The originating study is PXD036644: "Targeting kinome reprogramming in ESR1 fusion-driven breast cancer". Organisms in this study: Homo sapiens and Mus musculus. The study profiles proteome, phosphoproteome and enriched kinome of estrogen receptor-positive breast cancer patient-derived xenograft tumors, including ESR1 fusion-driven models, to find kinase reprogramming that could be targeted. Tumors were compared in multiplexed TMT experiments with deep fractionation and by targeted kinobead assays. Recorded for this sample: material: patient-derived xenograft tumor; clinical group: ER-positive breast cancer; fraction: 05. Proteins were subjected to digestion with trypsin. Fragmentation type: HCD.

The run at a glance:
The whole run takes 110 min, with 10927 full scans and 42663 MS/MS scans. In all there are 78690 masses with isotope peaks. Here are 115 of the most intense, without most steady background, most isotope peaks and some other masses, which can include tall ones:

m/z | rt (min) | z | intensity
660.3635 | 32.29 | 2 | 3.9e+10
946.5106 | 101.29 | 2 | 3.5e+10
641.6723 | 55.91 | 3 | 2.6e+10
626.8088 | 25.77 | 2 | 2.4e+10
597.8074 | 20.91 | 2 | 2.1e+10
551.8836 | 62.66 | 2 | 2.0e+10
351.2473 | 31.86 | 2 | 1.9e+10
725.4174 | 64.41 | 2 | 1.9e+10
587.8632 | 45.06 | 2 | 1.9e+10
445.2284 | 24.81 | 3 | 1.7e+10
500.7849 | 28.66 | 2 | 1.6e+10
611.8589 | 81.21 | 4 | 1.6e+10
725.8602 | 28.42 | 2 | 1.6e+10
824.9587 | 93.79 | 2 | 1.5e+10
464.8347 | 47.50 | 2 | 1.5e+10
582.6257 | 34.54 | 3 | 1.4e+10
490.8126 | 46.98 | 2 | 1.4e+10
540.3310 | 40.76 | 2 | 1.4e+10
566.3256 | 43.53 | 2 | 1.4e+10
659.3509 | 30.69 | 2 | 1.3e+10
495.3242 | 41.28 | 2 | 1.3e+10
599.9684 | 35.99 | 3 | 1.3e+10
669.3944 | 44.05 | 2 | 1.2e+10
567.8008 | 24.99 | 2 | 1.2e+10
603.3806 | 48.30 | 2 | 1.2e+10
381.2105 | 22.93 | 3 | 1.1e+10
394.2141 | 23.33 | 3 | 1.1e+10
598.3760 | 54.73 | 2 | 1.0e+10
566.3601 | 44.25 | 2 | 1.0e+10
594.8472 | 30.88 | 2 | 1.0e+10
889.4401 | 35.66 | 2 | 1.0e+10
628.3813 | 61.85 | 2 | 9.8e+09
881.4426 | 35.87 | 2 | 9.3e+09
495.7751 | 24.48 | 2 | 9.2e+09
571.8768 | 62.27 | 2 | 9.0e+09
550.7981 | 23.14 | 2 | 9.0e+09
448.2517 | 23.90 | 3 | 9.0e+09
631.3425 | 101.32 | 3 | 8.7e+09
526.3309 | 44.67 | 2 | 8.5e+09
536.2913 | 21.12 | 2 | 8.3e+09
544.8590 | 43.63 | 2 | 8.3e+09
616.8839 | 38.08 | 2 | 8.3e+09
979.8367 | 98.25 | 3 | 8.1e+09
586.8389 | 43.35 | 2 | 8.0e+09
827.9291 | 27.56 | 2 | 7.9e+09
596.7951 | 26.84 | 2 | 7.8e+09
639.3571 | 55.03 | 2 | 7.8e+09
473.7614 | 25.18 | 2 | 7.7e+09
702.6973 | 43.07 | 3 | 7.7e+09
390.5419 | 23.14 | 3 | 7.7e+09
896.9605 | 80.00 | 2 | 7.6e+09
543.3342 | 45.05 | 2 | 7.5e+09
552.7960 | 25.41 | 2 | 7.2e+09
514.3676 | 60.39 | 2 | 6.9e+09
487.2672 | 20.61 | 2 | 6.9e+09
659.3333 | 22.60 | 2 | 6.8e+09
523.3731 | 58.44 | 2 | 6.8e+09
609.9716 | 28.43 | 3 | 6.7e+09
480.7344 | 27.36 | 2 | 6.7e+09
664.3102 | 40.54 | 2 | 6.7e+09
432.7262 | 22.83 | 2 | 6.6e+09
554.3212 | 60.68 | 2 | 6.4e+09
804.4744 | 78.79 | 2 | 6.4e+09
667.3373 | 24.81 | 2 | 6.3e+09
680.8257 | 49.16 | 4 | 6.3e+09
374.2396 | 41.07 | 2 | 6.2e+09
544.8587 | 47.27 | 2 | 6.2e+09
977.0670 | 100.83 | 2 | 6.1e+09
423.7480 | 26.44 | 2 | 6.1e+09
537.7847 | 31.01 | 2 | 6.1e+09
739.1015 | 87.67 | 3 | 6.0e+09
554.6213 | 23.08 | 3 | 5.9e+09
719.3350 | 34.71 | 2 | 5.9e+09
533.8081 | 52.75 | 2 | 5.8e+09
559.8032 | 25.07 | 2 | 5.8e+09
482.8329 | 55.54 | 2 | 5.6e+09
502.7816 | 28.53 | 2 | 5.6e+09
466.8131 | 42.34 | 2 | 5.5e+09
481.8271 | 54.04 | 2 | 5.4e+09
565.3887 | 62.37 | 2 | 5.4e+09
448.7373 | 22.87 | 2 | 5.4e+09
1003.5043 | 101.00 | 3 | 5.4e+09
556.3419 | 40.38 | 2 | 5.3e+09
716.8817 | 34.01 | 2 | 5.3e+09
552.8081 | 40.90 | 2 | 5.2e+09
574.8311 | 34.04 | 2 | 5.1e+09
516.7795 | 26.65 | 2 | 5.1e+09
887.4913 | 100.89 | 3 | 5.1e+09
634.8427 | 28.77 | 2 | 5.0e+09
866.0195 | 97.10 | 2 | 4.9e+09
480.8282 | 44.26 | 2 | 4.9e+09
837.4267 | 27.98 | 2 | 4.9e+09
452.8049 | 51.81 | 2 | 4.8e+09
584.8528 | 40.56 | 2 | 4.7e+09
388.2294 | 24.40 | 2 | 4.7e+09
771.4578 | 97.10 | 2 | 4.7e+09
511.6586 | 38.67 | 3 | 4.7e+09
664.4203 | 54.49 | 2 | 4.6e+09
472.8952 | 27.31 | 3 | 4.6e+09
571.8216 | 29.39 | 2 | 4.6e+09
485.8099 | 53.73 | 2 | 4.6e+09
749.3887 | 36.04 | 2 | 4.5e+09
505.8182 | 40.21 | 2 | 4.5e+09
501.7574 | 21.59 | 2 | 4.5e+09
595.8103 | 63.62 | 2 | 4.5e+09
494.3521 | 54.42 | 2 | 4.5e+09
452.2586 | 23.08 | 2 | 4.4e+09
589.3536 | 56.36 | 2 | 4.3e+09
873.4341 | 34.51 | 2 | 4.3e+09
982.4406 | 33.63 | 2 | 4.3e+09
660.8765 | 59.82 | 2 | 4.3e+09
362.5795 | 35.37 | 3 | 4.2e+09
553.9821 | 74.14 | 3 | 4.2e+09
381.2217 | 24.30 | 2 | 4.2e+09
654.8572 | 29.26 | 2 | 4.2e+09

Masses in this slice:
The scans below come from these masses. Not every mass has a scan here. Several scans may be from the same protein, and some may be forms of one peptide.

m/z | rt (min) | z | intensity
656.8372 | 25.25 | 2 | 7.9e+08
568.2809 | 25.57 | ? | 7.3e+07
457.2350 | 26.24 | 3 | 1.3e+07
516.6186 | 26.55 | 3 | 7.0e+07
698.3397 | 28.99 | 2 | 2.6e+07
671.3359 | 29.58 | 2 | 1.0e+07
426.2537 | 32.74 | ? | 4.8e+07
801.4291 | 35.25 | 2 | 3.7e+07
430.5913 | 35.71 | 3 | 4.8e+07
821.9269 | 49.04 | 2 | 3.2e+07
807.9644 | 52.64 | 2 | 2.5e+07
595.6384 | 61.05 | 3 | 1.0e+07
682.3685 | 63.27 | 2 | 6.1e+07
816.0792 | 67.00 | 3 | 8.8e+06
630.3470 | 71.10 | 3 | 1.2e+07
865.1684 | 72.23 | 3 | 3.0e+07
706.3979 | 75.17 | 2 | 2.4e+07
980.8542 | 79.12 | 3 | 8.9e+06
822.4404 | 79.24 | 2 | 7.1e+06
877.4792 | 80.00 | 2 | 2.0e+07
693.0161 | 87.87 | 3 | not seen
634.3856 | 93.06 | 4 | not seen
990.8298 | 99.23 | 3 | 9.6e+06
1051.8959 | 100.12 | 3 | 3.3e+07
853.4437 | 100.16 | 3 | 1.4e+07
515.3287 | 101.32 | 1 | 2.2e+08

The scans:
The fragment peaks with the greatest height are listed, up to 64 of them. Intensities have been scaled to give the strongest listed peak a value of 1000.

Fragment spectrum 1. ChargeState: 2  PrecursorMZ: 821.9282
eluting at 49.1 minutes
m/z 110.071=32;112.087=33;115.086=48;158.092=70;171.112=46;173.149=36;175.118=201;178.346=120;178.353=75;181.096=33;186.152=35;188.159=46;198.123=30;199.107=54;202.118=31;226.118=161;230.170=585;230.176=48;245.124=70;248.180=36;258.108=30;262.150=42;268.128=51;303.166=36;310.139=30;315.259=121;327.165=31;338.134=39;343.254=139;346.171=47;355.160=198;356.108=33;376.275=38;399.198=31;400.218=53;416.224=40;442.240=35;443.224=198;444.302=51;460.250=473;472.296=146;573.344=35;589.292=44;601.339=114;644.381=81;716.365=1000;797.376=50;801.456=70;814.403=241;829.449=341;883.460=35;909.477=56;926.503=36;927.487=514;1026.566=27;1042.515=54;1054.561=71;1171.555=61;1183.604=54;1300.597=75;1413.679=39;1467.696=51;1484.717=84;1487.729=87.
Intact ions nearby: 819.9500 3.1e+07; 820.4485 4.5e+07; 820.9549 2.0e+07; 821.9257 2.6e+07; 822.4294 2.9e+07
Peptide: [TMT6plex]-LEEDLPQEPTSR
Assignment confidence: very strong, 99%
Alternative assignments: none close
Matched peaks:
- 175.118: y1
- 262.150: y2
- 460.250: y4
- 589.292: y5
- 814.403: y7
- 927.487: y8
- 1042.515: y9
- 1171.555: y10
- 1300.597: y11
- 343.254: b1
- 472.296: b2
- 601.339: b3
- 716.365: b4
- 829.449: b5
- 926.503: b6
- 1054.561: b7
- 1183.604: b8
- 158.092: y1-17
- 245.124: y2-17
- 346.171: y3-17
- 442.240: y4-18
- 443.224: y4-17
- 797.376: y7-17
- 909.477: y8-18
- 315.259: a1
- 444.302: a2
- 573.344: a3
- 801.456: a5
- 1026.566: a7
- 171.112: internal-PT-28
- 181.096: internal-PT-18
- 198.123: internal-PQ-28
- 199.107: internal-PT
- 226.118: internal-PQ
- 258.108: internal-QE
- 355.160: internal-PQE
- 112.087: immonium R-17
- 230.170: cleaved tag

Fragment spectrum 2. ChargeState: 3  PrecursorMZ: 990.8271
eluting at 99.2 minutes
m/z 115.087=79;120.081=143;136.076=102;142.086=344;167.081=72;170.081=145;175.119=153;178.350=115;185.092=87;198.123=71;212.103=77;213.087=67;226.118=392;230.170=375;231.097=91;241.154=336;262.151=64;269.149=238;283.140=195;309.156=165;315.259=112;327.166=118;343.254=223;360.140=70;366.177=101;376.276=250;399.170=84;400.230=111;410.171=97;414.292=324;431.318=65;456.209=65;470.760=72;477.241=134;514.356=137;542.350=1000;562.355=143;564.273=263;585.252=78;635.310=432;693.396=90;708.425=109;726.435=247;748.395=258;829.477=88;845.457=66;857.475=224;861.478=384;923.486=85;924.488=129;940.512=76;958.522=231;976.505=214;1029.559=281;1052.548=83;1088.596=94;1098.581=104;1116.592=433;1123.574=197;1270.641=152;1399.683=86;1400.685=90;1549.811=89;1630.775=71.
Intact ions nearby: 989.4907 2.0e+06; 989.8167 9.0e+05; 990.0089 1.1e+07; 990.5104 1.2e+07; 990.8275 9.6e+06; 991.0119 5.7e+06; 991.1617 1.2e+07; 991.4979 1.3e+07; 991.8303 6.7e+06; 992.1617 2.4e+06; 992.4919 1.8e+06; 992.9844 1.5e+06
Peptide: [TMT6plex]-IAQPSMTASPQTEEFFDLIASSQSR
Assignment confidence: very strong, 99%
Alternative assignments: none close
Matched peaks:
- 175.119: y1
- 262.151: y2
- 477.241: y4
- 564.273: y5
- 635.310: y6
- 748.395: y7
- 861.478: y8
- 976.505: y9
- 1123.574: y10
- 1270.641: y11
- 1399.683: y12
- 343.254: b1
- 414.292: b2
- 542.350: b3
- 726.435: b5
- 857.475: b6
- 958.522: b7
- 1029.559: b8
- 1116.592: b9
- 309.156: y6-18(2+)
- 708.425: b5-18
- 940.512: b7-18
- 1098.581: b9-18
- 315.259: a1
- 514.356: a3
- 829.477: a6
- 1088.596: a9
- 167.081: internal-PS-18
- 185.092: internal-PS
- 198.123: internal-QP-28
- 213.087: internal-TE-18
- 226.118: internal-QP
- 231.097: internal-TE
- 327.166: internal-PQT
- 360.140: internal-TEE
- 410.171: internal-FFD
- 456.209: internal-PQTE
- 585.252: internal-PQTEE
- 120.081: immonium F
- 230.170: cleaved tag
- 1400.685: y12 iso1

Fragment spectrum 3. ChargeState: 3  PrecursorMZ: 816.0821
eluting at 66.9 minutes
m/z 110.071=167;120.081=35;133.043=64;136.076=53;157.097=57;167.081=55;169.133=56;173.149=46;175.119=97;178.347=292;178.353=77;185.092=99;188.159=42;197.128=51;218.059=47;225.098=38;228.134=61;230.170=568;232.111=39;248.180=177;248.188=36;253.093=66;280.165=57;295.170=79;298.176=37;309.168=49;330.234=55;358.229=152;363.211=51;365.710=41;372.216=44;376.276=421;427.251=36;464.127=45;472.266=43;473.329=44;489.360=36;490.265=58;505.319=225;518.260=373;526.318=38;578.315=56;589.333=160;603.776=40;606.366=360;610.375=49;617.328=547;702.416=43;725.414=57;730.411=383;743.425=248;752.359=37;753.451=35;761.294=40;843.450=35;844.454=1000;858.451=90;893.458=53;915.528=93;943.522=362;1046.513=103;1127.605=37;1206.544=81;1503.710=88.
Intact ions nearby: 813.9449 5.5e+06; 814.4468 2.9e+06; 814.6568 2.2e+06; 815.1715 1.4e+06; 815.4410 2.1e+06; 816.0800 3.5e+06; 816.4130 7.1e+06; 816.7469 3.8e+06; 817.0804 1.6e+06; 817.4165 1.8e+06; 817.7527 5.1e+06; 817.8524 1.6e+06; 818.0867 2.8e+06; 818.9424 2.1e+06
Peptide: [TMT6plex]-QC[Carbamidomethyl]VINVPSLC[Carbamidomethyl]GMDHTEK[TMT6plex]
Assignment confidence: very strong, 99%
Alternative assignments: none close
Matched peaks:
- 376.276: y1
- 505.319: y2
- 606.366: y3
- 743.425: y4
- 372.216: y4(2+)
- 858.451: y5
- 1046.513: y7
- 1206.544: y8
- 603.776: y8(2+)
- 1503.710: y11
- 752.359: y11(2+)
- 358.229: b1
- 518.260: b2
- 617.328: b3
- 730.411: b4
- 844.454: b5
- 943.522: b6
- 1127.605: b8
- 295.170: y3-17(2+)
- 725.414: y4-18
- 363.211: y4-18(2+)
- 330.234: a1
- 490.265: a2
- 589.333: a3
- 702.416: a4
- 915.528: a6
- 157.097: internal-PS-28
- 167.081: internal-PS-18
- 169.133: internal-VP-28
- 185.092: internal-PS
- 197.128: internal-VP
- 218.059: internal-C[Carbamidomethyl]G
- 225.098: internal-DH-28
- 228.134: internal-IN
- 253.093: internal-DH
- 280.165: internal-PSL-18
- 298.176: internal-PSL
- 464.127: internal-C[Carbamidomethyl]GMD
- 110.071: immonium H
- 133.043: immonium C(cam)
- 230.170: cleaved tag

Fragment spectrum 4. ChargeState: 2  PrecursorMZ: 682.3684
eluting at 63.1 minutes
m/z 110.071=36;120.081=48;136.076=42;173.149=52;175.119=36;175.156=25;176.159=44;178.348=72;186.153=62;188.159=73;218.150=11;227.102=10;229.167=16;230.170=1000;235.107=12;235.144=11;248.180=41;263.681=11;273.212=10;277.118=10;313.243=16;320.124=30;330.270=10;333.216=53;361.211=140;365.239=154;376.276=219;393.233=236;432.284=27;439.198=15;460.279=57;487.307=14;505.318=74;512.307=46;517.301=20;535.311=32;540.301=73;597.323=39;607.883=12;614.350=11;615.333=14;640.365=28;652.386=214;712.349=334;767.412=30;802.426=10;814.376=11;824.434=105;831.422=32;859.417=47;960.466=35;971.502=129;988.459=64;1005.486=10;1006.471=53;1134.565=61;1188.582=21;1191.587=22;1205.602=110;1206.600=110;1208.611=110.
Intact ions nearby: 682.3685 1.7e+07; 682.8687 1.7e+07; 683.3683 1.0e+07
Peptide: [TMT6plex]-YFGDFEK[TMT6plex]
Assignment confidence: very strong, 99%
Alternative assignments: none close
Matched peaks:
- 376.276: y1
- 505.318: y2
- 652.386: y3
- 767.412: y4
- 824.434: y5
- 971.502: y6
- 393.233: b1
- 540.301: b2
- 597.323: b3
- 712.349: b4
- 859.417: b5
- 988.459: b6
- 487.307: y2-18
- 365.239: a1
- 512.307: a2
- 831.422: a5
- 960.466: a6
- 277.118: internal-FE
- 320.124: internal-FGD
- 120.081: immonium F
- 136.076: immonium Y
- 230.170: cleaved tag

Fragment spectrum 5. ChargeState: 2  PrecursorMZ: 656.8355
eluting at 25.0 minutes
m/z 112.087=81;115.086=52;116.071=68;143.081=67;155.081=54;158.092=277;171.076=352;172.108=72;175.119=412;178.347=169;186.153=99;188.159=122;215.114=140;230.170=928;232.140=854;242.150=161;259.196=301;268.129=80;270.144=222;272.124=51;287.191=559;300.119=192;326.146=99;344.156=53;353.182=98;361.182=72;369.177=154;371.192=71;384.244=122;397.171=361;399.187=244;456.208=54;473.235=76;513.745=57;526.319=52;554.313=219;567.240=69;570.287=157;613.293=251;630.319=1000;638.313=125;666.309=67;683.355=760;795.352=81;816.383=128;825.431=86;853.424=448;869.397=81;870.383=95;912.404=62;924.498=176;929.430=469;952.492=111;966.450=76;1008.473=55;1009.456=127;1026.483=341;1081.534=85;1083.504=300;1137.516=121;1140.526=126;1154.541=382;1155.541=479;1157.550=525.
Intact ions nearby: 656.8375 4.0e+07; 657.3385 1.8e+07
Peptide: [TMT6plex]-GPP[Oxidation]GEP[Oxidation]GVEGR
Assignment confidence: moderate, 75%
Alternative assignments: none close
Matched peaks:
- 175.119: y1
- 232.140: y2
- 361.182: y3
- 630.319: y6
- 816.383: y8
- 929.430: y9
- 1026.483: y10
- 513.745: y10(2+)
- 287.191: b1
- 384.244: b2
- 554.313: b4
- 683.355: b5
- 853.424: b7
- 952.492: b8
- 1081.534: b9
- 158.092: y1-17
- 215.114: y2-17
- 344.156: y3-17
- 613.293: y6-17
- 912.404: y9-17
- 1008.473: y10-18
- 1009.456: y10-17
- 259.196: a1
- 526.319: a4
- 825.431: a7
- 924.498: a8
- 143.081: internal-P[Oxidation]G-28
- 171.076: internal-P[Oxidation]G
- 268.129: internal-PP[Oxidation]G
- 270.144: internal-P[Oxidation]GV
- 300.119: internal-P[Oxidation]GE
- 397.171: internal-PP[Oxidation]GE
- 399.187: internal-EP[Oxidation]GV
- 456.208: internal-P[Oxidation]GVEG
- 567.240: internal-PP[Oxidation]GEP[Oxidation]G
- 112.087: immonium R-17
- 230.170: cleaved tag

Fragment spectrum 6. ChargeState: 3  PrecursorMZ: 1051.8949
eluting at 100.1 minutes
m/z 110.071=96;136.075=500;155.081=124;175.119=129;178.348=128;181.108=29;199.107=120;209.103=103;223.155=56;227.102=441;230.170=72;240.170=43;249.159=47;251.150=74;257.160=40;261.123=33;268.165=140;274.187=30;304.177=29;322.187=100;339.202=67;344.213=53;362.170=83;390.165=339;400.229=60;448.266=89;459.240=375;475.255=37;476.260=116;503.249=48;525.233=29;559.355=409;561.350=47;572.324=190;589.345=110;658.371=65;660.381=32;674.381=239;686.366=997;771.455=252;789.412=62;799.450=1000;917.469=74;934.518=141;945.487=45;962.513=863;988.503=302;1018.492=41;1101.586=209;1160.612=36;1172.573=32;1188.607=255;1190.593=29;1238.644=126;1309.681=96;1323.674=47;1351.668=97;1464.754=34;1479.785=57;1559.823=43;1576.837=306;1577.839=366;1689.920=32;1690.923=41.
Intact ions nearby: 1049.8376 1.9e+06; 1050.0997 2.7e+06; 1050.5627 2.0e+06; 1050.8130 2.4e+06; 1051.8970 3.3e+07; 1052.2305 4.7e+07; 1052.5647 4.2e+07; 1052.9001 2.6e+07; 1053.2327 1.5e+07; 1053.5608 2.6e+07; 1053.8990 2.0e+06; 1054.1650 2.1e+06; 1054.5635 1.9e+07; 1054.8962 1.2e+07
Peptide: [TMT6plex]-NDINIYPEYILPGIAHLAQDDATIVR
Assignment confidence: very strong, 99%
Alternative assignments: none close
Matched peaks:
- 175.119: y1
- 274.187: y2
- 559.355: y5
- 674.381: y6
- 789.412: y7
- 917.469: y8
- 988.503: y9
- 1101.586: y10
- 1238.644: y11
- 1309.681: y12
- 1479.785: y14
- 1576.837: y15
- 1689.920: y16
- 344.213: b1
- 459.240: b2
- 572.324: b3
- 686.366: b4
- 799.450: b5
- 962.513: b6
- 1188.607: b8
- 1351.668: b9
- 1464.754: b10
- 1577.839: b11
- 257.160: y2-17
- 945.487: b6-17
- 1559.823: b11-18
- 658.371: a4
- 771.455: a5
- 934.518: a6
- 1160.612: a8
- 1323.674: a9
- 155.081: internal-PG
- 181.108: internal-AH-28
- 199.107: internal-PE-28
- 209.103: internal-AH
- 223.155: internal-HL-28
- 227.102: internal-PE
- 251.150: internal-HL
- 261.123: internal-YP
- 268.165: internal-LPG
- 322.187: internal-IAH
- 339.202: internal-PGIA
- 390.165: internal-YPE
- 476.260: internal-PGIAH
- 503.249: internal-IYPE
- 589.345: internal-PGIAHL
- 110.071: immonium H
- 136.075: immonium Y
- 230.170: cleaved tag
- 1690.923: y16 iso1

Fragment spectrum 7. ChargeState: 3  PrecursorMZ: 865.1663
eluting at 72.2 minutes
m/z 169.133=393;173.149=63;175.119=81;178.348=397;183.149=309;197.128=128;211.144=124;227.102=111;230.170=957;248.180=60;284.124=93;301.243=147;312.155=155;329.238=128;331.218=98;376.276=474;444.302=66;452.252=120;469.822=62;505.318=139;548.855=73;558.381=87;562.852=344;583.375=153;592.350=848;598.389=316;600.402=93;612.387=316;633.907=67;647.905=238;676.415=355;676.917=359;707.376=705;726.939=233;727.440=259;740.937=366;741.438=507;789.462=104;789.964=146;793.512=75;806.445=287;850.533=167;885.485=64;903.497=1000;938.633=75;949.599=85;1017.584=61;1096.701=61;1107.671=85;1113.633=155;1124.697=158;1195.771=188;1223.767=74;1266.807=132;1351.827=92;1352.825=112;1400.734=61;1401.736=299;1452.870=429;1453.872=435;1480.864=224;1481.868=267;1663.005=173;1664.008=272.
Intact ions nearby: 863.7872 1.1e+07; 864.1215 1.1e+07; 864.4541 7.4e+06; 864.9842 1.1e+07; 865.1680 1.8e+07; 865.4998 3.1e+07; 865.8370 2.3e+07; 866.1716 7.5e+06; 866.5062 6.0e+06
Peptide: [TMT6plex]-TIRPLGVTGVAGEPLPVDSEK[TMT6plex]
Assignment confidence: very strong, 99%
Alternative assignments: none close
Matched peaks:
- 376.276: y1
- 505.318: y2
- 592.350: y3
- 707.376: y4
- 806.445: y5
- 903.497: y6
- 452.252: y6(2+)
- 1113.633: y8
- 331.218: b1
- 444.302: b2
- 600.402: b3
- 1124.697: b9
- 562.852: b9(2+)
- 1223.767: b10
- 612.387: b10(2+)
- 647.905: b11(2+)
- 1351.827: b12
- 676.415: b12(2+)
- 1480.864: b13
- 740.937: b13(2+)
- 789.462: b14(2+)
- 885.485: y6-18
- 583.375: b3-17
- 793.512: b5-17
- 850.533: b6-17
- 949.599: b7-17
- 1107.671: b9-17
- 1096.701: a9
- 1195.771: a10
- 1452.870: a13
- 169.133: internal-PV-28
- 183.149: internal-PL-28
- 197.128: internal-PV
- 211.144: internal-PL
- 227.102: internal-EP
- 284.124: internal-GEP
- 312.155: internal-PVD
- 230.170: cleaved tag
- 676.917: b12(2+) iso1
- 741.438: b13(2+) iso1
- 789.964: b14(2+) iso1
- 1352.825: b12 iso1
- 1453.872: a13 iso1
- 1481.868: b13 iso1

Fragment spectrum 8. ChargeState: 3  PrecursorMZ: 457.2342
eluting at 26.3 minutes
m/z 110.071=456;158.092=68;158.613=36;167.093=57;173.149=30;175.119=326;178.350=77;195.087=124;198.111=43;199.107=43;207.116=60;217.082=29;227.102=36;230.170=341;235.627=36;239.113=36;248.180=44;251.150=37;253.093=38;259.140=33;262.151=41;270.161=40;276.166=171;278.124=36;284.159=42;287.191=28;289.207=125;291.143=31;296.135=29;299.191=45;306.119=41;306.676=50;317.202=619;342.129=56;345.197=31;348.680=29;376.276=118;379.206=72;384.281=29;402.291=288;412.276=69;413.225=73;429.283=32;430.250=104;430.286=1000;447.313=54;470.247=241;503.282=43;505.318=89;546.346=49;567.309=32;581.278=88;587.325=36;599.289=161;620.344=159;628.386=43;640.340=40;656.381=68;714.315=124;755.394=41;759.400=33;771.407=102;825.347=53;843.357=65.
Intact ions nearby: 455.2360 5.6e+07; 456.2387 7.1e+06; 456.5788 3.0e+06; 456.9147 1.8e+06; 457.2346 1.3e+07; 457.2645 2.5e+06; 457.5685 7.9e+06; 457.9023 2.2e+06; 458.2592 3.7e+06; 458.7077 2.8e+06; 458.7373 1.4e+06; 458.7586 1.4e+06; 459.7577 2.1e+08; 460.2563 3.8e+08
Peptide: [TMT6plex]-SLPEDEGHTR
Assignment confidence: very strong, 99%
Alternative assignments: none close
Matched peaks:
- 175.119: y1
- 276.166: y2
- 413.225: y3
- 207.116: y3(2+)
- 470.247: y4
- 235.627: y4(2+)
- 599.289: y5
- 714.315: y6
- 843.357: y7
- 317.202: b1
- 430.286: b2
- 656.381: b4
- 771.407: b5
- 158.092: y1-17
- 259.140: y2-17
- 198.111: y3-18(2+)
- 581.278: y5-18
- 291.143: y5-18(2+)
- 825.347: y7-18
- 412.276: b2-18
- 289.207: a1
- 402.291: a2
- 628.386: a4
- 167.093: internal-GH-28
- 195.087: internal-GH
- 199.107: internal-PE-28
- 227.102: internal-PE
- 239.113: internal-HT
- 278.124: internal-GHT-18
- 296.135: internal-GHT
- 342.129: internal-PED
- 110.071: immonium H
- 230.170: cleaved tag

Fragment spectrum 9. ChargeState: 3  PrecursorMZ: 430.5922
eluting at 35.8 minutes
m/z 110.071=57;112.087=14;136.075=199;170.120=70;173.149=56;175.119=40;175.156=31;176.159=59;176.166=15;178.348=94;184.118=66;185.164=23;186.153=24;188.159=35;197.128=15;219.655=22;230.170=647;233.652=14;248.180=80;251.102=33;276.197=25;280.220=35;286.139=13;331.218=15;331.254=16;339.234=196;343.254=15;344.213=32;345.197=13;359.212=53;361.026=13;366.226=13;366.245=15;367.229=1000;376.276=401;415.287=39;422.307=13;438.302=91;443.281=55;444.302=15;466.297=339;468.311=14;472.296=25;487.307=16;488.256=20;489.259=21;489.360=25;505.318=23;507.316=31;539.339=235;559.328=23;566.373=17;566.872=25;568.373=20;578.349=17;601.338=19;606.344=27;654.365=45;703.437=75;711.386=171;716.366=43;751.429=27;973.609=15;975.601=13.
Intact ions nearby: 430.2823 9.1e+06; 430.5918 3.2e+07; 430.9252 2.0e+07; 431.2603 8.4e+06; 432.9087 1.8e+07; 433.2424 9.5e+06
Peptide: [TMT6plex]-HVIGDYK[TMT6plex]
Assignment confidence: very strong, 99%
Alternative assignments: none close
Matched peaks:
- 376.276: y1
- 539.339: y2
- 654.365: y3
- 711.386: y4
- 367.229: b1
- 184.118: b1(2+)
- 466.297: b2
- 233.652: b2(2+)
- 751.429: b5
- 339.234: a1
- 438.302: a2
- 286.139: internal-IGD
- 110.071: immonium H
- 136.075: immonium Y
- 230.170: cleaved tag

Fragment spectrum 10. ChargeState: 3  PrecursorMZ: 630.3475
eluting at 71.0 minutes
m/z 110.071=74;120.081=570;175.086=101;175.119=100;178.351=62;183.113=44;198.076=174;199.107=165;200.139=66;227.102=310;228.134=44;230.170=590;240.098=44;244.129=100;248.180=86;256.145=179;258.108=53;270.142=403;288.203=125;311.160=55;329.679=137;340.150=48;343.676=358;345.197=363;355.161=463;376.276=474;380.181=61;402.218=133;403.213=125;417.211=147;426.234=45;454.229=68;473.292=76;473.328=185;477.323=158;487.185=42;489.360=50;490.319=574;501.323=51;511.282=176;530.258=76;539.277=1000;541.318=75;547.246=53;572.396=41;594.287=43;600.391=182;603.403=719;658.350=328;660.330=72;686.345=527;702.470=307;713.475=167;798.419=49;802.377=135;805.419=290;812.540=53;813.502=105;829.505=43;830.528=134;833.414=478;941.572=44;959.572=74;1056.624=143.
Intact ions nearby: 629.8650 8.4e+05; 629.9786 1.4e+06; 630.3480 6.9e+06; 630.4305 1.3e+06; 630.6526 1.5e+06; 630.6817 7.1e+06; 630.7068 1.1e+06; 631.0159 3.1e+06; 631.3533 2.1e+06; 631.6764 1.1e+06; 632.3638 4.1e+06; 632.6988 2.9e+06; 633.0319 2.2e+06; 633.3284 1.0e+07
Peptide: [TMT6plex]-N[Deamidated]GHFFPEQVLNK[TMT6plex]
Assignment confidence: very strong, 99%
Alternative assignments: none close
Matched peaks:
- 376.276: y1
- 490.319: y2
- 603.403: y3
- 702.470: y4
- 830.528: y5
- 959.572: y6
- 1056.624: y7
- 345.197: b1
- 402.218: b2
- 539.277: b3
- 270.142: b3(2+)
- 686.345: b4
- 343.676: b4(2+)
- 833.414: b5
- 417.211: b5(2+)
- 530.258: b7(2+)
- 594.287: b8(2+)
- 473.292: y2-17
- 813.502: y5-17
- 511.282: a3
- 658.350: a4
- 805.419: a5
- 199.107: internal-PE-28
- 200.139: internal-QV-28
- 227.102: internal-PE
- 228.134: internal-QV
- 240.098: internal-EQ-18
- 258.108: internal-EQ
- 355.161: internal-PEQ
- 454.229: internal-PEQV
- 110.071: immonium H
- 120.081: immonium F
- 230.170: cleaved tag

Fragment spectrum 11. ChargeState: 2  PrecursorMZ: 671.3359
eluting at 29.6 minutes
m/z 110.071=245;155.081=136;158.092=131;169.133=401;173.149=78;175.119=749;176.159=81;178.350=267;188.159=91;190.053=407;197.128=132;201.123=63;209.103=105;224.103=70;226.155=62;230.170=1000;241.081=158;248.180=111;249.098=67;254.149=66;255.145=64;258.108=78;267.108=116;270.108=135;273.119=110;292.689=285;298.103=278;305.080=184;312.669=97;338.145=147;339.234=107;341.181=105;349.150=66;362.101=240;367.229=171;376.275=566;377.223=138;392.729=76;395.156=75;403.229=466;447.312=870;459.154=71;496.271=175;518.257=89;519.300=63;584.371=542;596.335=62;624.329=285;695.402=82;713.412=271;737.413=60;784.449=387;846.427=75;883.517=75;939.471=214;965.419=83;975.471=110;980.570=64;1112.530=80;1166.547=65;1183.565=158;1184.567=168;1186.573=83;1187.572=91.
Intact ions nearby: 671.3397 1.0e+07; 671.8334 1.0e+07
Peptide: [Acetyl]-M[Oxidation]DGPVAEHAK[TMT6plex]
Assignment confidence: very strong, 99%
Alternative assignments: none close
Matched peaks:
- 376.275: y1
- 447.312: y2
- 584.371: y3
- 713.412: y4
- 784.449: y5
- 392.729: y5(2+)
- 883.517: y6
- 980.570: y7
- 519.300: y8(2+)
- 190.053: b1
- 305.080: b2
- 362.101: b3
- 459.154: b4
- 695.402: y4-18
- 241.081: b2-64
- 298.103: b3-64
- 395.156: b4-64
- 254.149: internal-GPV
- 270.108: internal-DGP
- 338.145: internal-AEH
- 110.071: immonium H
- 230.170: cleaved tag

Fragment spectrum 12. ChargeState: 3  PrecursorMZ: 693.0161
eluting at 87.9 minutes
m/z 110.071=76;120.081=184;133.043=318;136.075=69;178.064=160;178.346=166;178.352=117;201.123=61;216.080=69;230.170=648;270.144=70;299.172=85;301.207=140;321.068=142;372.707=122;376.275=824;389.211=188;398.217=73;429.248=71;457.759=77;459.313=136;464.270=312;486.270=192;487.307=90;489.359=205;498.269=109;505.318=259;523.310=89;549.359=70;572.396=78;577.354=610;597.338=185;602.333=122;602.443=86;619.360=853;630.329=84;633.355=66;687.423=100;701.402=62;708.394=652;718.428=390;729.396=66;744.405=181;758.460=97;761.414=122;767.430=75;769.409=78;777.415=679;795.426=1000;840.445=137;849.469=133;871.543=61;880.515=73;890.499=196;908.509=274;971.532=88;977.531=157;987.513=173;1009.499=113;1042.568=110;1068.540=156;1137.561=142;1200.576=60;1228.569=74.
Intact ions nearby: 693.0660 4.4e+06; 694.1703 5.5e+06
Peptide: [TMT6plex]-AYLMSIC[Carbamidomethyl]C[Carbamidomethyl]MVNEK[TMT6plex]
Assignment confidence: very strong, 99%
Alternative assignments: none close
Matched peaks:
- 376.275: y1
- 505.318: y2
- 619.360: y3
- 718.428: y4
- 849.469: y5
- 1009.499: y6
- 301.207: b1
- 464.270: b2
- 577.354: b3
- 708.394: b4
- 795.426: b5
- 908.509: b6
- 1068.540: b7
- 1228.569: b8
- 487.307: y2-18
- 602.333: y3-17
- 701.402: y4-17
- 777.415: b5-18
- 890.499: b6-18
- 549.359: a3
- 767.430: a5
- 880.515: a6
- 1200.576: a8
- 201.123: internal-SI
- 321.068: internal-C[Carbamidomethyl]C[Carbamidomethyl]
- 133.043: immonium C(cam)
- 136.075: immonium Y
- 230.170: cleaved tag
Further peaks fit a co-eluting peptide: [TMT6plex]-HMVFLGGAVLADIM[Oxidation]K[TMT6plex] (3+), giving b2 498.269, y2 523.310, b3 597.338, b4 744.405, b7 971.532, b8 1042.568

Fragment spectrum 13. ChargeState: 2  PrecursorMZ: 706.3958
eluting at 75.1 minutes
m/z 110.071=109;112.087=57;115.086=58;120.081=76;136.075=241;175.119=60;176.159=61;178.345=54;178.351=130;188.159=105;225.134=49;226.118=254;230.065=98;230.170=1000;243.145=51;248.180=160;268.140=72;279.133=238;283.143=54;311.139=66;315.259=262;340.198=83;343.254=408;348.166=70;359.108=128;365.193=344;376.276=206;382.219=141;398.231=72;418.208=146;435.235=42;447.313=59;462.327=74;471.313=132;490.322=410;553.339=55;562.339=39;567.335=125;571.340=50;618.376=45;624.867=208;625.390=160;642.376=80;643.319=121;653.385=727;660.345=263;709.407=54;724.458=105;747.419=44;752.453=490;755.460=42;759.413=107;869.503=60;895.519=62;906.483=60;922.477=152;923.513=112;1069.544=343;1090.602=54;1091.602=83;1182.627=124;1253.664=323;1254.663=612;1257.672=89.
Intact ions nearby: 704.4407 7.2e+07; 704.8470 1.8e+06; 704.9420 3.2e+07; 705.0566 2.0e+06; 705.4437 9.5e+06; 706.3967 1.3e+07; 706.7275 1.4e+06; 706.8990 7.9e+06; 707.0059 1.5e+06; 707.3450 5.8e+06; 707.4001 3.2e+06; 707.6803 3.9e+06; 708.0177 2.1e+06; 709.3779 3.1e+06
Peptide: [TMT6plex]-LFYVPQRPY
Assignment confidence: very strong, 99%
Alternative assignments: none close
Matched peaks:
- 279.133: y2
- 435.235: y3
- 660.345: y5
- 759.413: y6
- 922.477: y7
- 1069.544: y8
- 343.254: b1
- 490.322: b2
- 653.385: b3
- 752.453: b4
- 567.335: b7(2+)
- 418.208: y3-17
- 643.319: y5-17
- 315.259: a1
- 462.327: a2
- 625.390: a3
- 724.458: a4
- 226.118: internal-PQ
- 283.143: internal-FY-28
- 311.139: internal-FY
- 382.219: internal-PQR
- 112.087: immonium R-17
- 120.081: immonium F
- 136.075: immonium Y
- 230.170: cleaved tag

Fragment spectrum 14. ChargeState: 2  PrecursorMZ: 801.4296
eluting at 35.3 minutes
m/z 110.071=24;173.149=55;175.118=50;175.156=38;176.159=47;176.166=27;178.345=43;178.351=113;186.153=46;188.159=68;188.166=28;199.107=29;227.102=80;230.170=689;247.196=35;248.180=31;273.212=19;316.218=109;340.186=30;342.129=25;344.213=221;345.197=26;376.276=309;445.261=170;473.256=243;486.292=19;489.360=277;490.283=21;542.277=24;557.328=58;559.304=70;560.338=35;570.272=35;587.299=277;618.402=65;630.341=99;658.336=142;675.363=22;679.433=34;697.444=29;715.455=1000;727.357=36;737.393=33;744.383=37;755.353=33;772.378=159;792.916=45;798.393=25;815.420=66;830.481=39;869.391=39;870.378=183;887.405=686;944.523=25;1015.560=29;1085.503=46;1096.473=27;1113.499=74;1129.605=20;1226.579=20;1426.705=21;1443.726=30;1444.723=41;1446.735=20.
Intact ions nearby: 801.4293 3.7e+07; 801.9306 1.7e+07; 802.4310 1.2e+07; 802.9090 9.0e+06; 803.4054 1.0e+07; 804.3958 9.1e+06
Peptide: [TMT6plex]-NENANDPELK[TMT6plex]
Assignment confidence: very strong, 99%
Alternative assignments: none close
Matched peaks:
- 376.276: y1
- 489.360: y2
- 618.402: y3
- 715.455: y4
- 830.481: y5
- 944.523: y6
- 1015.560: y7
- 1129.605: y8
- 344.213: b1
- 473.256: b2
- 587.299: b3
- 658.336: b4
- 772.378: b5
- 887.405: b6
- 1113.499: b8
- 1226.579: b9
- 697.444: y4-18
- 570.272: b3-17
- 755.353: b5-17
- 869.391: b6-18
- 870.378: b6-17
- 1096.473: b8-17
- 316.218: a1
- 445.261: a2
- 559.304: a3
- 630.341: a4
- 744.383: a5
- 1085.503: a8
- 792.916: parent-17(2+)
- 199.107: internal-PE-28
- 227.102: internal-PE
- 340.186: internal-PEL
- 342.129: internal-DPE
- 230.170: cleaved tag

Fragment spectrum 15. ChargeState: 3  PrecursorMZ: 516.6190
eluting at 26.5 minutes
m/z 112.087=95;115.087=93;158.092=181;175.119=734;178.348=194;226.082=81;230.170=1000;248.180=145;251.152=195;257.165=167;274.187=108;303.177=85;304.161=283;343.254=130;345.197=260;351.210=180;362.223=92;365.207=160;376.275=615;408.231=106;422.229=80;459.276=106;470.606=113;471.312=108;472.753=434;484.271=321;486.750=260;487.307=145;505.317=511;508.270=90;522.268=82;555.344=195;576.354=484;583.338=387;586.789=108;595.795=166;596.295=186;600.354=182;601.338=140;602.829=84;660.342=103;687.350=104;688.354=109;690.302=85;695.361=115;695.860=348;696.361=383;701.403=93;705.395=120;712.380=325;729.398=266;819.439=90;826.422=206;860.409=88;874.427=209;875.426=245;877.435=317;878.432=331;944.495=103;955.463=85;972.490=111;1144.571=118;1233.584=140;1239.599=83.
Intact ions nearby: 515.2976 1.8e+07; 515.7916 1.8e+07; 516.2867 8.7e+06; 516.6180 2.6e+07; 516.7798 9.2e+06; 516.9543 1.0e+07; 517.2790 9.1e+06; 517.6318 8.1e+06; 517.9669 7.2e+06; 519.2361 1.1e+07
Peptide: [TMT6plex]-DRVENEAEK[TMT6plex]
Assignment confidence: very strong, 99%
Alternative assignments: none close
Matched peaks:
- 376.275: y1
- 505.317: y2
- 576.354: y3
- 705.395: y4
- 819.439: y5
- 345.197: b1
- 251.152: b2(2+)
- 365.207: b4(2+)
- 422.229: b5(2+)
- 972.490: b6
- 486.750: b6(2+)
- 522.268: b7(2+)
- 586.789: b8(2+)
- 487.307: y2-18
- 484.271: b2-17
- 583.338: b3-17
- 712.380: b4-17
- 826.422: b5-17
- 955.463: b6-17
- 944.495: a6
- 112.087: immonium R-17
- 230.170: cleaved tag

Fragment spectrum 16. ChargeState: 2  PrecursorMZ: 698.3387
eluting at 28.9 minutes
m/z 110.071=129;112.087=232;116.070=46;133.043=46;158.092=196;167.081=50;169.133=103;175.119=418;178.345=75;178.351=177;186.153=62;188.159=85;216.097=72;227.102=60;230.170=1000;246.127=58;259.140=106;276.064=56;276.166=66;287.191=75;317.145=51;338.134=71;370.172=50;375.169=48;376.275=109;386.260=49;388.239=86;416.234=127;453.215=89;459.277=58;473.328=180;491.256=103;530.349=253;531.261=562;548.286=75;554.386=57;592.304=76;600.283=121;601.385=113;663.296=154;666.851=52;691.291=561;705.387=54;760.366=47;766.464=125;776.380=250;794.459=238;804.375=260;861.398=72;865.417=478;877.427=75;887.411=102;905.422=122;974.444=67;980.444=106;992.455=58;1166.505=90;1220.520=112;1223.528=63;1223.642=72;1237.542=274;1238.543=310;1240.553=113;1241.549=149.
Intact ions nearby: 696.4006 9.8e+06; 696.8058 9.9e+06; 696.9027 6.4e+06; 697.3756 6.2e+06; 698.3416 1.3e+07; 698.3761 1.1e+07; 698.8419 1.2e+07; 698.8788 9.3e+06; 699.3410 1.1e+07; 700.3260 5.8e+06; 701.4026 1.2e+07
Peptide: [TMT6plex]-GEDC[Carbamidomethyl]LTSQTR
Assignment confidence: very strong, 99%
Alternative assignments: none close
Matched peaks:
- 175.119: y1
- 276.166: y2
- 491.256: y4
- 592.304: y5
- 705.387: y6
- 865.417: y7
- 980.444: y8
- 287.191: b1
- 416.234: b2
- 531.261: b3
- 691.291: b4
- 804.375: b5
- 905.422: b6
- 992.455: b7
- 158.092: y1-17
- 259.140: y2-17
- 887.411: b6-18
- 974.444: b7-18
- 388.239: a2
- 663.296: a4
- 776.380: a5
- 877.427: a6
- 317.145: internal-TSQ
- 375.169: internal-C[Carbamidomethyl]LT
- 112.087: immonium R-17
- 133.043: immonium C(cam)
- 230.170: cleaved tag

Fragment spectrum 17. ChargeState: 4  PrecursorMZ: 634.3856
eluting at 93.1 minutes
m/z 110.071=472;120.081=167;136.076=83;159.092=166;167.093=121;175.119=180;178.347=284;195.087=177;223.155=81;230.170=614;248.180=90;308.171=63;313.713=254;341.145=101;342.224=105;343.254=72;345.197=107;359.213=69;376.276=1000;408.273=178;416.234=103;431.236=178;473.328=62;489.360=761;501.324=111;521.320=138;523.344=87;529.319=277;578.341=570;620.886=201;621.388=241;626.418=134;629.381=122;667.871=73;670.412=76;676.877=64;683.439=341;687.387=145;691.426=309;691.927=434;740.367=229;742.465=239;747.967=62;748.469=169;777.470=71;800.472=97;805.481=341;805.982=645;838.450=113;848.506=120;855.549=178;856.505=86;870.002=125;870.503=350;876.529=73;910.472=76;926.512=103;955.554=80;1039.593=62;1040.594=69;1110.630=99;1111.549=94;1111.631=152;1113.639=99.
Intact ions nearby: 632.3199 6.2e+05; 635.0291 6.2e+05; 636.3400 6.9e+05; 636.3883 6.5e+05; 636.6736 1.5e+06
Peptide: [TMT6plex]-DLK[TMT6plex]PENILLDEIGHIK[TMT6plex]
Assignment confidence: very strong, 99%
Alternative assignments: none close
Matched peaks:
- 376.276: y1
- 489.360: y2
- 626.418: y3
- 313.713: y3(2+)
- 683.439: y4
- 342.224: y4(2+)
- 1040.594: y7
- 345.197: b1
- 408.273: b3(2+)
- 521.320: b5(2+)
- 578.341: b6(2+)
- 691.426: b8(2+)
- 747.967: b9(2+)
- 805.481: b10(2+)
- 870.002: b11(2+)
- 308.171: internal-IGH
- 341.145: internal-PEN
- 110.071: immonium H
- 230.170: cleaved tag
- 691.927: b8(2+) iso1
- 805.982: b10(2+) iso1

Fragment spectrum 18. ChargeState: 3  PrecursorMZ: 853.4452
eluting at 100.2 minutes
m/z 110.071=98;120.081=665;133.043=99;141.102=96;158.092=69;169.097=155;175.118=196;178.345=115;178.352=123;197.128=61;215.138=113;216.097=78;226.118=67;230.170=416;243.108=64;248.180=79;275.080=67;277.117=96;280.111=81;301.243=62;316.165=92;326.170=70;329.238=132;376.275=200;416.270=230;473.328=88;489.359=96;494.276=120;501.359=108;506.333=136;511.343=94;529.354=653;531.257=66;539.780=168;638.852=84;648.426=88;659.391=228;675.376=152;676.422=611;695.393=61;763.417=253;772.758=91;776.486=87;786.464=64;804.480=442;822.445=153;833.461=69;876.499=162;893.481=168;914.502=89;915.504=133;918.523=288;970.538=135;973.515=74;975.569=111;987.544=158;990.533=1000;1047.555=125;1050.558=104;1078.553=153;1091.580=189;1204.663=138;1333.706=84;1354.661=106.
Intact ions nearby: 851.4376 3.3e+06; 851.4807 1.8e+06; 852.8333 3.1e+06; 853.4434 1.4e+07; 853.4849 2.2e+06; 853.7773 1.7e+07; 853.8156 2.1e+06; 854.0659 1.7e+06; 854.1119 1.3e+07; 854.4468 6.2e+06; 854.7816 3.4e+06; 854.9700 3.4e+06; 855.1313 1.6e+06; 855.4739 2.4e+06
Peptide: [TMT6plex]-VSLFQNC[Carbamidomethyl]FELTPAFSQLTAR
Assignment confidence: very strong, 99%
Alternative assignments: none close
Matched peaks:
- 175.118: y1
- 675.376: y6
- 822.445: y7
- 893.481: y8
- 990.533: y9
- 1091.580: y10
- 1204.663: y11
- 1333.706: y12
- 329.238: b1
- 416.270: b2
- 529.354: b3
- 676.422: b4
- 804.480: b5
- 918.523: b6
- 1078.553: b7
- 1354.661: b9
- 158.092: y1-17
- 973.515: y9-17
- 511.343: b3-18
- 786.464: b5-18
- 301.243: a1
- 501.359: a3
- 648.426: a4
- 776.486: a5
- 1050.558: a7
- 141.102: internal-PA-28
- 169.097: internal-PA
- 197.128: internal-LT-18
- 215.138: internal-LT
- 216.097: internal-SQ
- 243.108: internal-QN
- 275.080: internal-NC[Carbamidomethyl]
- 277.117: internal-FE
- 316.165: internal-PAF
- 531.257: internal-PAFSQ
- 120.081: immonium F
- 133.043: immonium C(cam)
- 230.170: cleaved tag

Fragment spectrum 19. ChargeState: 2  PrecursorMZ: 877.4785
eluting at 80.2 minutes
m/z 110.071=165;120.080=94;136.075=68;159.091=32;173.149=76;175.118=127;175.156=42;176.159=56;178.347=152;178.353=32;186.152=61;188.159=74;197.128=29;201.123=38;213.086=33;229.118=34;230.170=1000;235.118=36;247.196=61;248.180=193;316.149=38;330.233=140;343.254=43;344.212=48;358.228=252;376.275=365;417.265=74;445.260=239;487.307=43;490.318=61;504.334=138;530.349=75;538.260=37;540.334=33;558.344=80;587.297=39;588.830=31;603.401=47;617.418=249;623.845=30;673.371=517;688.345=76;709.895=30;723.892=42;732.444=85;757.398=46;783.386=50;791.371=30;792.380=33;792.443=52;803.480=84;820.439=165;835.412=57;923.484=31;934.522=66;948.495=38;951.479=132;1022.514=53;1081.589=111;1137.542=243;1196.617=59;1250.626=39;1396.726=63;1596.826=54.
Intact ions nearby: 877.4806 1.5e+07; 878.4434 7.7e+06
Peptide: [TMT6plex]-QSIDFMADLQK[TMT6plex]
Assignment confidence: very strong, 99%
Alternative assignments: none close
Matched peaks:
- 376.275: y1
- 504.334: y2
- 617.418: y3
- 732.444: y4
- 803.480: y5
- 934.522: y6
- 1081.589: y7
- 1196.617: y8
- 1396.726: y10
- 358.228: b1
- 445.260: b2
- 558.344: b3
- 673.371: b4
- 820.439: b5
- 951.479: b6
- 1022.514: b7
- 1137.542: b8
- 1250.626: b9
- 487.307: y2-17
- 540.334: b3-18
- 330.233: a1
- 417.265: a2
- 530.349: a3
- 792.443: a5
- 923.484: a6
- 201.123: internal-SI
- 229.118: internal-ID
- 316.149: internal-SID
- 120.080: immonium F
- 230.170: cleaved tag

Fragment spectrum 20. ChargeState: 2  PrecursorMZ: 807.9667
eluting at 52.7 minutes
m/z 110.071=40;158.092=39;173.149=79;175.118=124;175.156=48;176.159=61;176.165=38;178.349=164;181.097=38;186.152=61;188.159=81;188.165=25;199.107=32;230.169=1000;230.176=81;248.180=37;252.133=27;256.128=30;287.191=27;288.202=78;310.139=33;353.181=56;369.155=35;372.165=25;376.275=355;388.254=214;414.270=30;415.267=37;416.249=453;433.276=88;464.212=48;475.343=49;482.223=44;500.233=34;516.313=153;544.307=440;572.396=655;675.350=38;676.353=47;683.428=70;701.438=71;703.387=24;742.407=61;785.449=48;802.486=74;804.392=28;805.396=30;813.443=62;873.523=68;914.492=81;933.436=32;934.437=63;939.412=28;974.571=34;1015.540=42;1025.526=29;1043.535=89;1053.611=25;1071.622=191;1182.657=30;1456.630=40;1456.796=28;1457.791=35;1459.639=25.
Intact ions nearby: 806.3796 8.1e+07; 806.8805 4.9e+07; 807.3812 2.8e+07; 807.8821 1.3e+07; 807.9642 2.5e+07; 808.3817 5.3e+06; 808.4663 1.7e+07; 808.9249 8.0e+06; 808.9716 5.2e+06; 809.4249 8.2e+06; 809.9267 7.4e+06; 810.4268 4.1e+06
Peptide: [TMT6plex]-WQPTATEPVK[TMT6plex]
Assignment confidence: very strong, 99%
Alternative assignments: none close
Matched peaks:
- 376.275: y1
- 475.343: y2
- 572.396: y3
- 701.438: y4
- 802.486: y5
- 873.523: y6
- 974.571: y7
- 1071.622: y8
- 416.249: b1
- 544.307: b2
- 742.407: b4
- 813.443: b5
- 914.492: b6
- 1043.535: b7
- 683.428: y4-18
- 1053.611: y8-18
- 1182.657: y9-17
- 1025.526: b7-18
- 388.254: a1
- 516.313: a2
- 785.449: a5
- 1015.540: a7
- 181.097: internal-PT-18
- 199.107: internal-PT
- 500.233: internal-PTATE
- 230.169: cleaved tag

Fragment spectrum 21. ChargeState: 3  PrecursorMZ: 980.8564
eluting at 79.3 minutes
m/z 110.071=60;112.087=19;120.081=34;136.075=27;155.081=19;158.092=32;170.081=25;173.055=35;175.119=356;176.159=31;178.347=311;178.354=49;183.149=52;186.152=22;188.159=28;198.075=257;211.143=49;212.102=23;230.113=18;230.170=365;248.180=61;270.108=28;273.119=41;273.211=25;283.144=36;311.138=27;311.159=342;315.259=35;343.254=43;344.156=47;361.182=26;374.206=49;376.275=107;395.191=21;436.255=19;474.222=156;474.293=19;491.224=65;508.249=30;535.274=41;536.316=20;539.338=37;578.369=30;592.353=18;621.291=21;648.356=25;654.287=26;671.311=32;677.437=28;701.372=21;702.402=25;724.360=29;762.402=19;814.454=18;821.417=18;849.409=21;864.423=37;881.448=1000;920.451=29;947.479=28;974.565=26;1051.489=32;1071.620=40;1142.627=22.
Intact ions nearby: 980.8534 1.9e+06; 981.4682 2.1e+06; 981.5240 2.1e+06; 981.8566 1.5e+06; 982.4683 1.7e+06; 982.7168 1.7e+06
Peptide: [TMT6plex]-LMC[Carbamidomethyl]TNAMIYNK[TMT6plex]PETIYYK[TMT6plex]
Assignment confidence: strong, 90%
Alternative assignments: none close
Matched peaks:
- 376.275: y1
- 539.338: y2
- 702.402: y3
- 1142.627: y7
- 343.254: b1
- 474.293: b2
- 849.409: b5
- 920.451: b6
- 1051.489: b7
- 315.259: a1
- 821.417: a5
- 136.075: immonium Y
- 230.170: cleaved tag

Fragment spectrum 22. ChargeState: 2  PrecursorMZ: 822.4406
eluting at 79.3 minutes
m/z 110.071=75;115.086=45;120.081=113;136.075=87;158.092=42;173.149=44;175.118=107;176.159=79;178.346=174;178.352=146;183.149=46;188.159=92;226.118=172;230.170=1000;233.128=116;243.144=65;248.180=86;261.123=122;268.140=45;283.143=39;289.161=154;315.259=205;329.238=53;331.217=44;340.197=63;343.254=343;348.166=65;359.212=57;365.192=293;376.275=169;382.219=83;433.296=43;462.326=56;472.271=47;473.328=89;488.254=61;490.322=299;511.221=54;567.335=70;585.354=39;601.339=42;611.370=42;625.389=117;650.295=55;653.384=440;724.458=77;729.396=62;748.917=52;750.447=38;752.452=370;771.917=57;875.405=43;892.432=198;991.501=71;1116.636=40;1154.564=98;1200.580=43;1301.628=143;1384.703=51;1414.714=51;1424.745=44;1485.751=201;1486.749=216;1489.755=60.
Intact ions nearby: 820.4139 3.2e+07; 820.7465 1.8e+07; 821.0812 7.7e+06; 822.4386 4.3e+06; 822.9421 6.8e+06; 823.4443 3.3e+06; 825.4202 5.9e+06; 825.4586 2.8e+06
Against scan 13, this peptide measures about 232.09 Da heavier. Shared peaks include that scan's b1, b2, b3, b4 and b7(2+). Moved by the same mass: scan 13's y2 to 511.221 (y4 here), y5 to 892.432 (y7 here), y6 to 991.501 (y8 here), y7 to 1154.564 (y9 here), y8 to 1301.628 (y10 here).
Peptide: [TMT6plex]-LFYVPQRPYMT
Assignment confidence: very strong, 99%
Alternative assignments: none close
Matched peaks:
- 511.221: y4
- 892.432: y7
- 991.501: y8
- 1154.564: y9
- 1301.628: y10
- 343.254: b1
- 490.322: b2
- 653.384: b3
- 752.452: b4
- 567.335: b7(2+)
- 650.295: y5-17
- 875.405: y7-17
- 1116.636: b7-17
- 315.259: a1
- 462.326: a2
- 625.389: a3
- 724.458: a4
- 382.219: internal-PQR
- 120.081: immonium F
- 136.075: immonium Y
- 230.170: cleaved tag

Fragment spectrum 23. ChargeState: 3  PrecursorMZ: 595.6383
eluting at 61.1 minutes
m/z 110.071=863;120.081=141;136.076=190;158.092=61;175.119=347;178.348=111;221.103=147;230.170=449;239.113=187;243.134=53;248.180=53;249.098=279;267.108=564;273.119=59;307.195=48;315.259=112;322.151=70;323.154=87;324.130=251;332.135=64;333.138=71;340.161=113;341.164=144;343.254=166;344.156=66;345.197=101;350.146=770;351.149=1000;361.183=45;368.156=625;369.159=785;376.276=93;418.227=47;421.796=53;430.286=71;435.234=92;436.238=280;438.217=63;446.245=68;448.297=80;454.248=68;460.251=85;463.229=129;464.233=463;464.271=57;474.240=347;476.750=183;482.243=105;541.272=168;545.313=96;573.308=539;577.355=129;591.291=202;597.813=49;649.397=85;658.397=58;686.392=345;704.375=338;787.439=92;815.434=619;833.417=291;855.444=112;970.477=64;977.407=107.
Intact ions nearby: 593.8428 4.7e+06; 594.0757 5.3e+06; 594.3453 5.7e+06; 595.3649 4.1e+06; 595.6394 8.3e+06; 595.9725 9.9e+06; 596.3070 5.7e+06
Peptide: [TMT6plex]-DEVLEHELMVADR
Assignment confidence: very strong, 99%
Alternative assignments: none close
Matched peaks:
- 175.119: y1
- 361.183: y3
- 460.251: y4
- 591.291: y5
- 704.375: y6
- 833.417: y7
- 970.477: y8
- 345.197: b1
- 474.240: b2
- 573.308: b3
- 686.392: b4
- 815.434: b5
- 476.750: b6(2+)
- 541.272: b7(2+)
- 597.813: b8(2+)
- 158.092: y1-17
- 273.119: y2-17
- 344.156: y3-17
- 446.245: a2
- 545.313: a3
- 658.397: a4
- 787.439: a5
- 110.071: immonium H
- 230.170: cleaved tag

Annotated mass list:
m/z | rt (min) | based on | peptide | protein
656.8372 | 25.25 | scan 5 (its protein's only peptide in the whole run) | [TMT6plex]-GPP[Oxidation]GEP[Oxidation]GVEGR (uncertain) | C1qc, if the peptide is right (rests on one peptide)
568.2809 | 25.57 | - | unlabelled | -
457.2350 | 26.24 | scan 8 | [TMT6plex]-SLPEDEGHTR | BRD7
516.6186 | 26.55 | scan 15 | [TMT6plex]-DRVENEAEK[TMT6plex] | BRD7
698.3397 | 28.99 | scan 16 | [TMT6plex]-GEDC[Carbamidomethyl]LTSQTR | Dnajc10
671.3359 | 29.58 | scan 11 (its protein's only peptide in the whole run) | [Acetyl]-M[Oxidation]DGPVAEHAK[TMT6plex] | SDSL (rests on one peptide)
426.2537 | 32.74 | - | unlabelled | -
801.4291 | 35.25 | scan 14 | [TMT6plex]-NENANDPELK[TMT6plex] | Dnajc10
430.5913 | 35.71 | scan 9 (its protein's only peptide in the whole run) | [TMT6plex]-HVIGDYK[TMT6plex] | NSMCE3 (rests on one peptide)
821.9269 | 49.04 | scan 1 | [TMT6plex]-LEEDLPQEPTSR | Add1
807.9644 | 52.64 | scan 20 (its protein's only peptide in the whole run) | [TMT6plex]-WQPTATEPVK[TMT6plex] | Glyr1 (rests on one peptide)
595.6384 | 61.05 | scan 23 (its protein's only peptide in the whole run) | [TMT6plex]-DEVLEHELMVADR | MCRS1 (rests on one peptide)
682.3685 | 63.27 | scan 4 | [TMT6plex]-YFGDFEK[TMT6plex] | POLB
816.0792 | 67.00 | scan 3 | [TMT6plex]-QC[Carbamidomethyl]VINVPSLC[Carbamidomethyl]GMDHTEK[TMT6plex] | PRKCA
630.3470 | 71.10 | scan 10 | [TMT6plex]-N[Deamidated]GHFFPEQVLNK[TMT6plex] | PIK3R4
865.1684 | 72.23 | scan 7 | [TMT6plex]-TIRPLGVTGVAGEPLPVDSEK[TMT6plex] | POLB
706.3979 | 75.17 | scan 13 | [TMT6plex]-LFYVPQRPY | ABCD3
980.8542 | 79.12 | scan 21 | [TMT6plex]-LMC[Carbamidomethyl]TNAMIYNK[TMT6plex]PETIYYK[TMT6plex] | BRD7
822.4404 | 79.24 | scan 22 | [TMT6plex]-LFYVPQRPYMT | ABCD3
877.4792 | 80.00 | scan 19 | [TMT6plex]-QSIDFMADLQK[TMT6plex] | BRD7
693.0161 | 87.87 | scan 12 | [TMT6plex]-AYLMSIC[Carbamidomethyl]C[Carbamidomethyl]MVNEK[TMT6plex] | AQR
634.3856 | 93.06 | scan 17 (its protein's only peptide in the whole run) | [TMT6plex]-DLK[TMT6plex]PENILLDEIGHIK[TMT6plex] | RPS6KA6 (rests on one peptide)
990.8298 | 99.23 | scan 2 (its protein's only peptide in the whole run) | [TMT6plex]-IAQPSMTASPQTEEFFDLIASSQSR | GPSM1 (rests on one peptide)
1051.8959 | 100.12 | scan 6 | [TMT6plex]-NDINIYPEYILPGIAHLAQDDATIVR | PIK3R4
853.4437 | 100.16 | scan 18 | [TMT6plex]-VSLFQNC[Carbamidomethyl]FELTPAFSQLTAR | AQR
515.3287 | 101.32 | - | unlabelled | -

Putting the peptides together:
- Scans 4 and 7: 2 peptides of DNA polymerase beta (POLB, P06746). These scans cover residues 142-148 and 297-317 of its 335 residues.
- Scans 6 and 10: 2 peptides of Phosphoinositide 3-kinase regulatory subunit 4 (PIK3R4, Q99570). These scans cover residues 269-280 and 454-479 of its 1358 residues.
- Scans 8, 15, 19 and 21: 4 peptides of Bromodomain-containing protein 7 (BRD7, Q9NPI1). These scans cover residues 95-103, 202-219, 242-252 and 482-491 of its 651 residues.
- Scans 12 and 18: 2 peptides of RNA helicase aquarius (AQR, O60306). These scans cover residues 89-101 and 1307-1326 of its 1485 residues.
- Scans 13 and 22: 2 peptides of ATP-binding cassette sub-family D member 3 (ABCD3, P28288). These scans cover residues 505-515 of its 659 residues.
- Scans 14 and 16: 2 peptides of DnaJ homolog subfamily C member 10 (Dnajc10, Q9DC23, Mus musculus). These scans cover residues 267-276 and 376-385 of its 793 residues.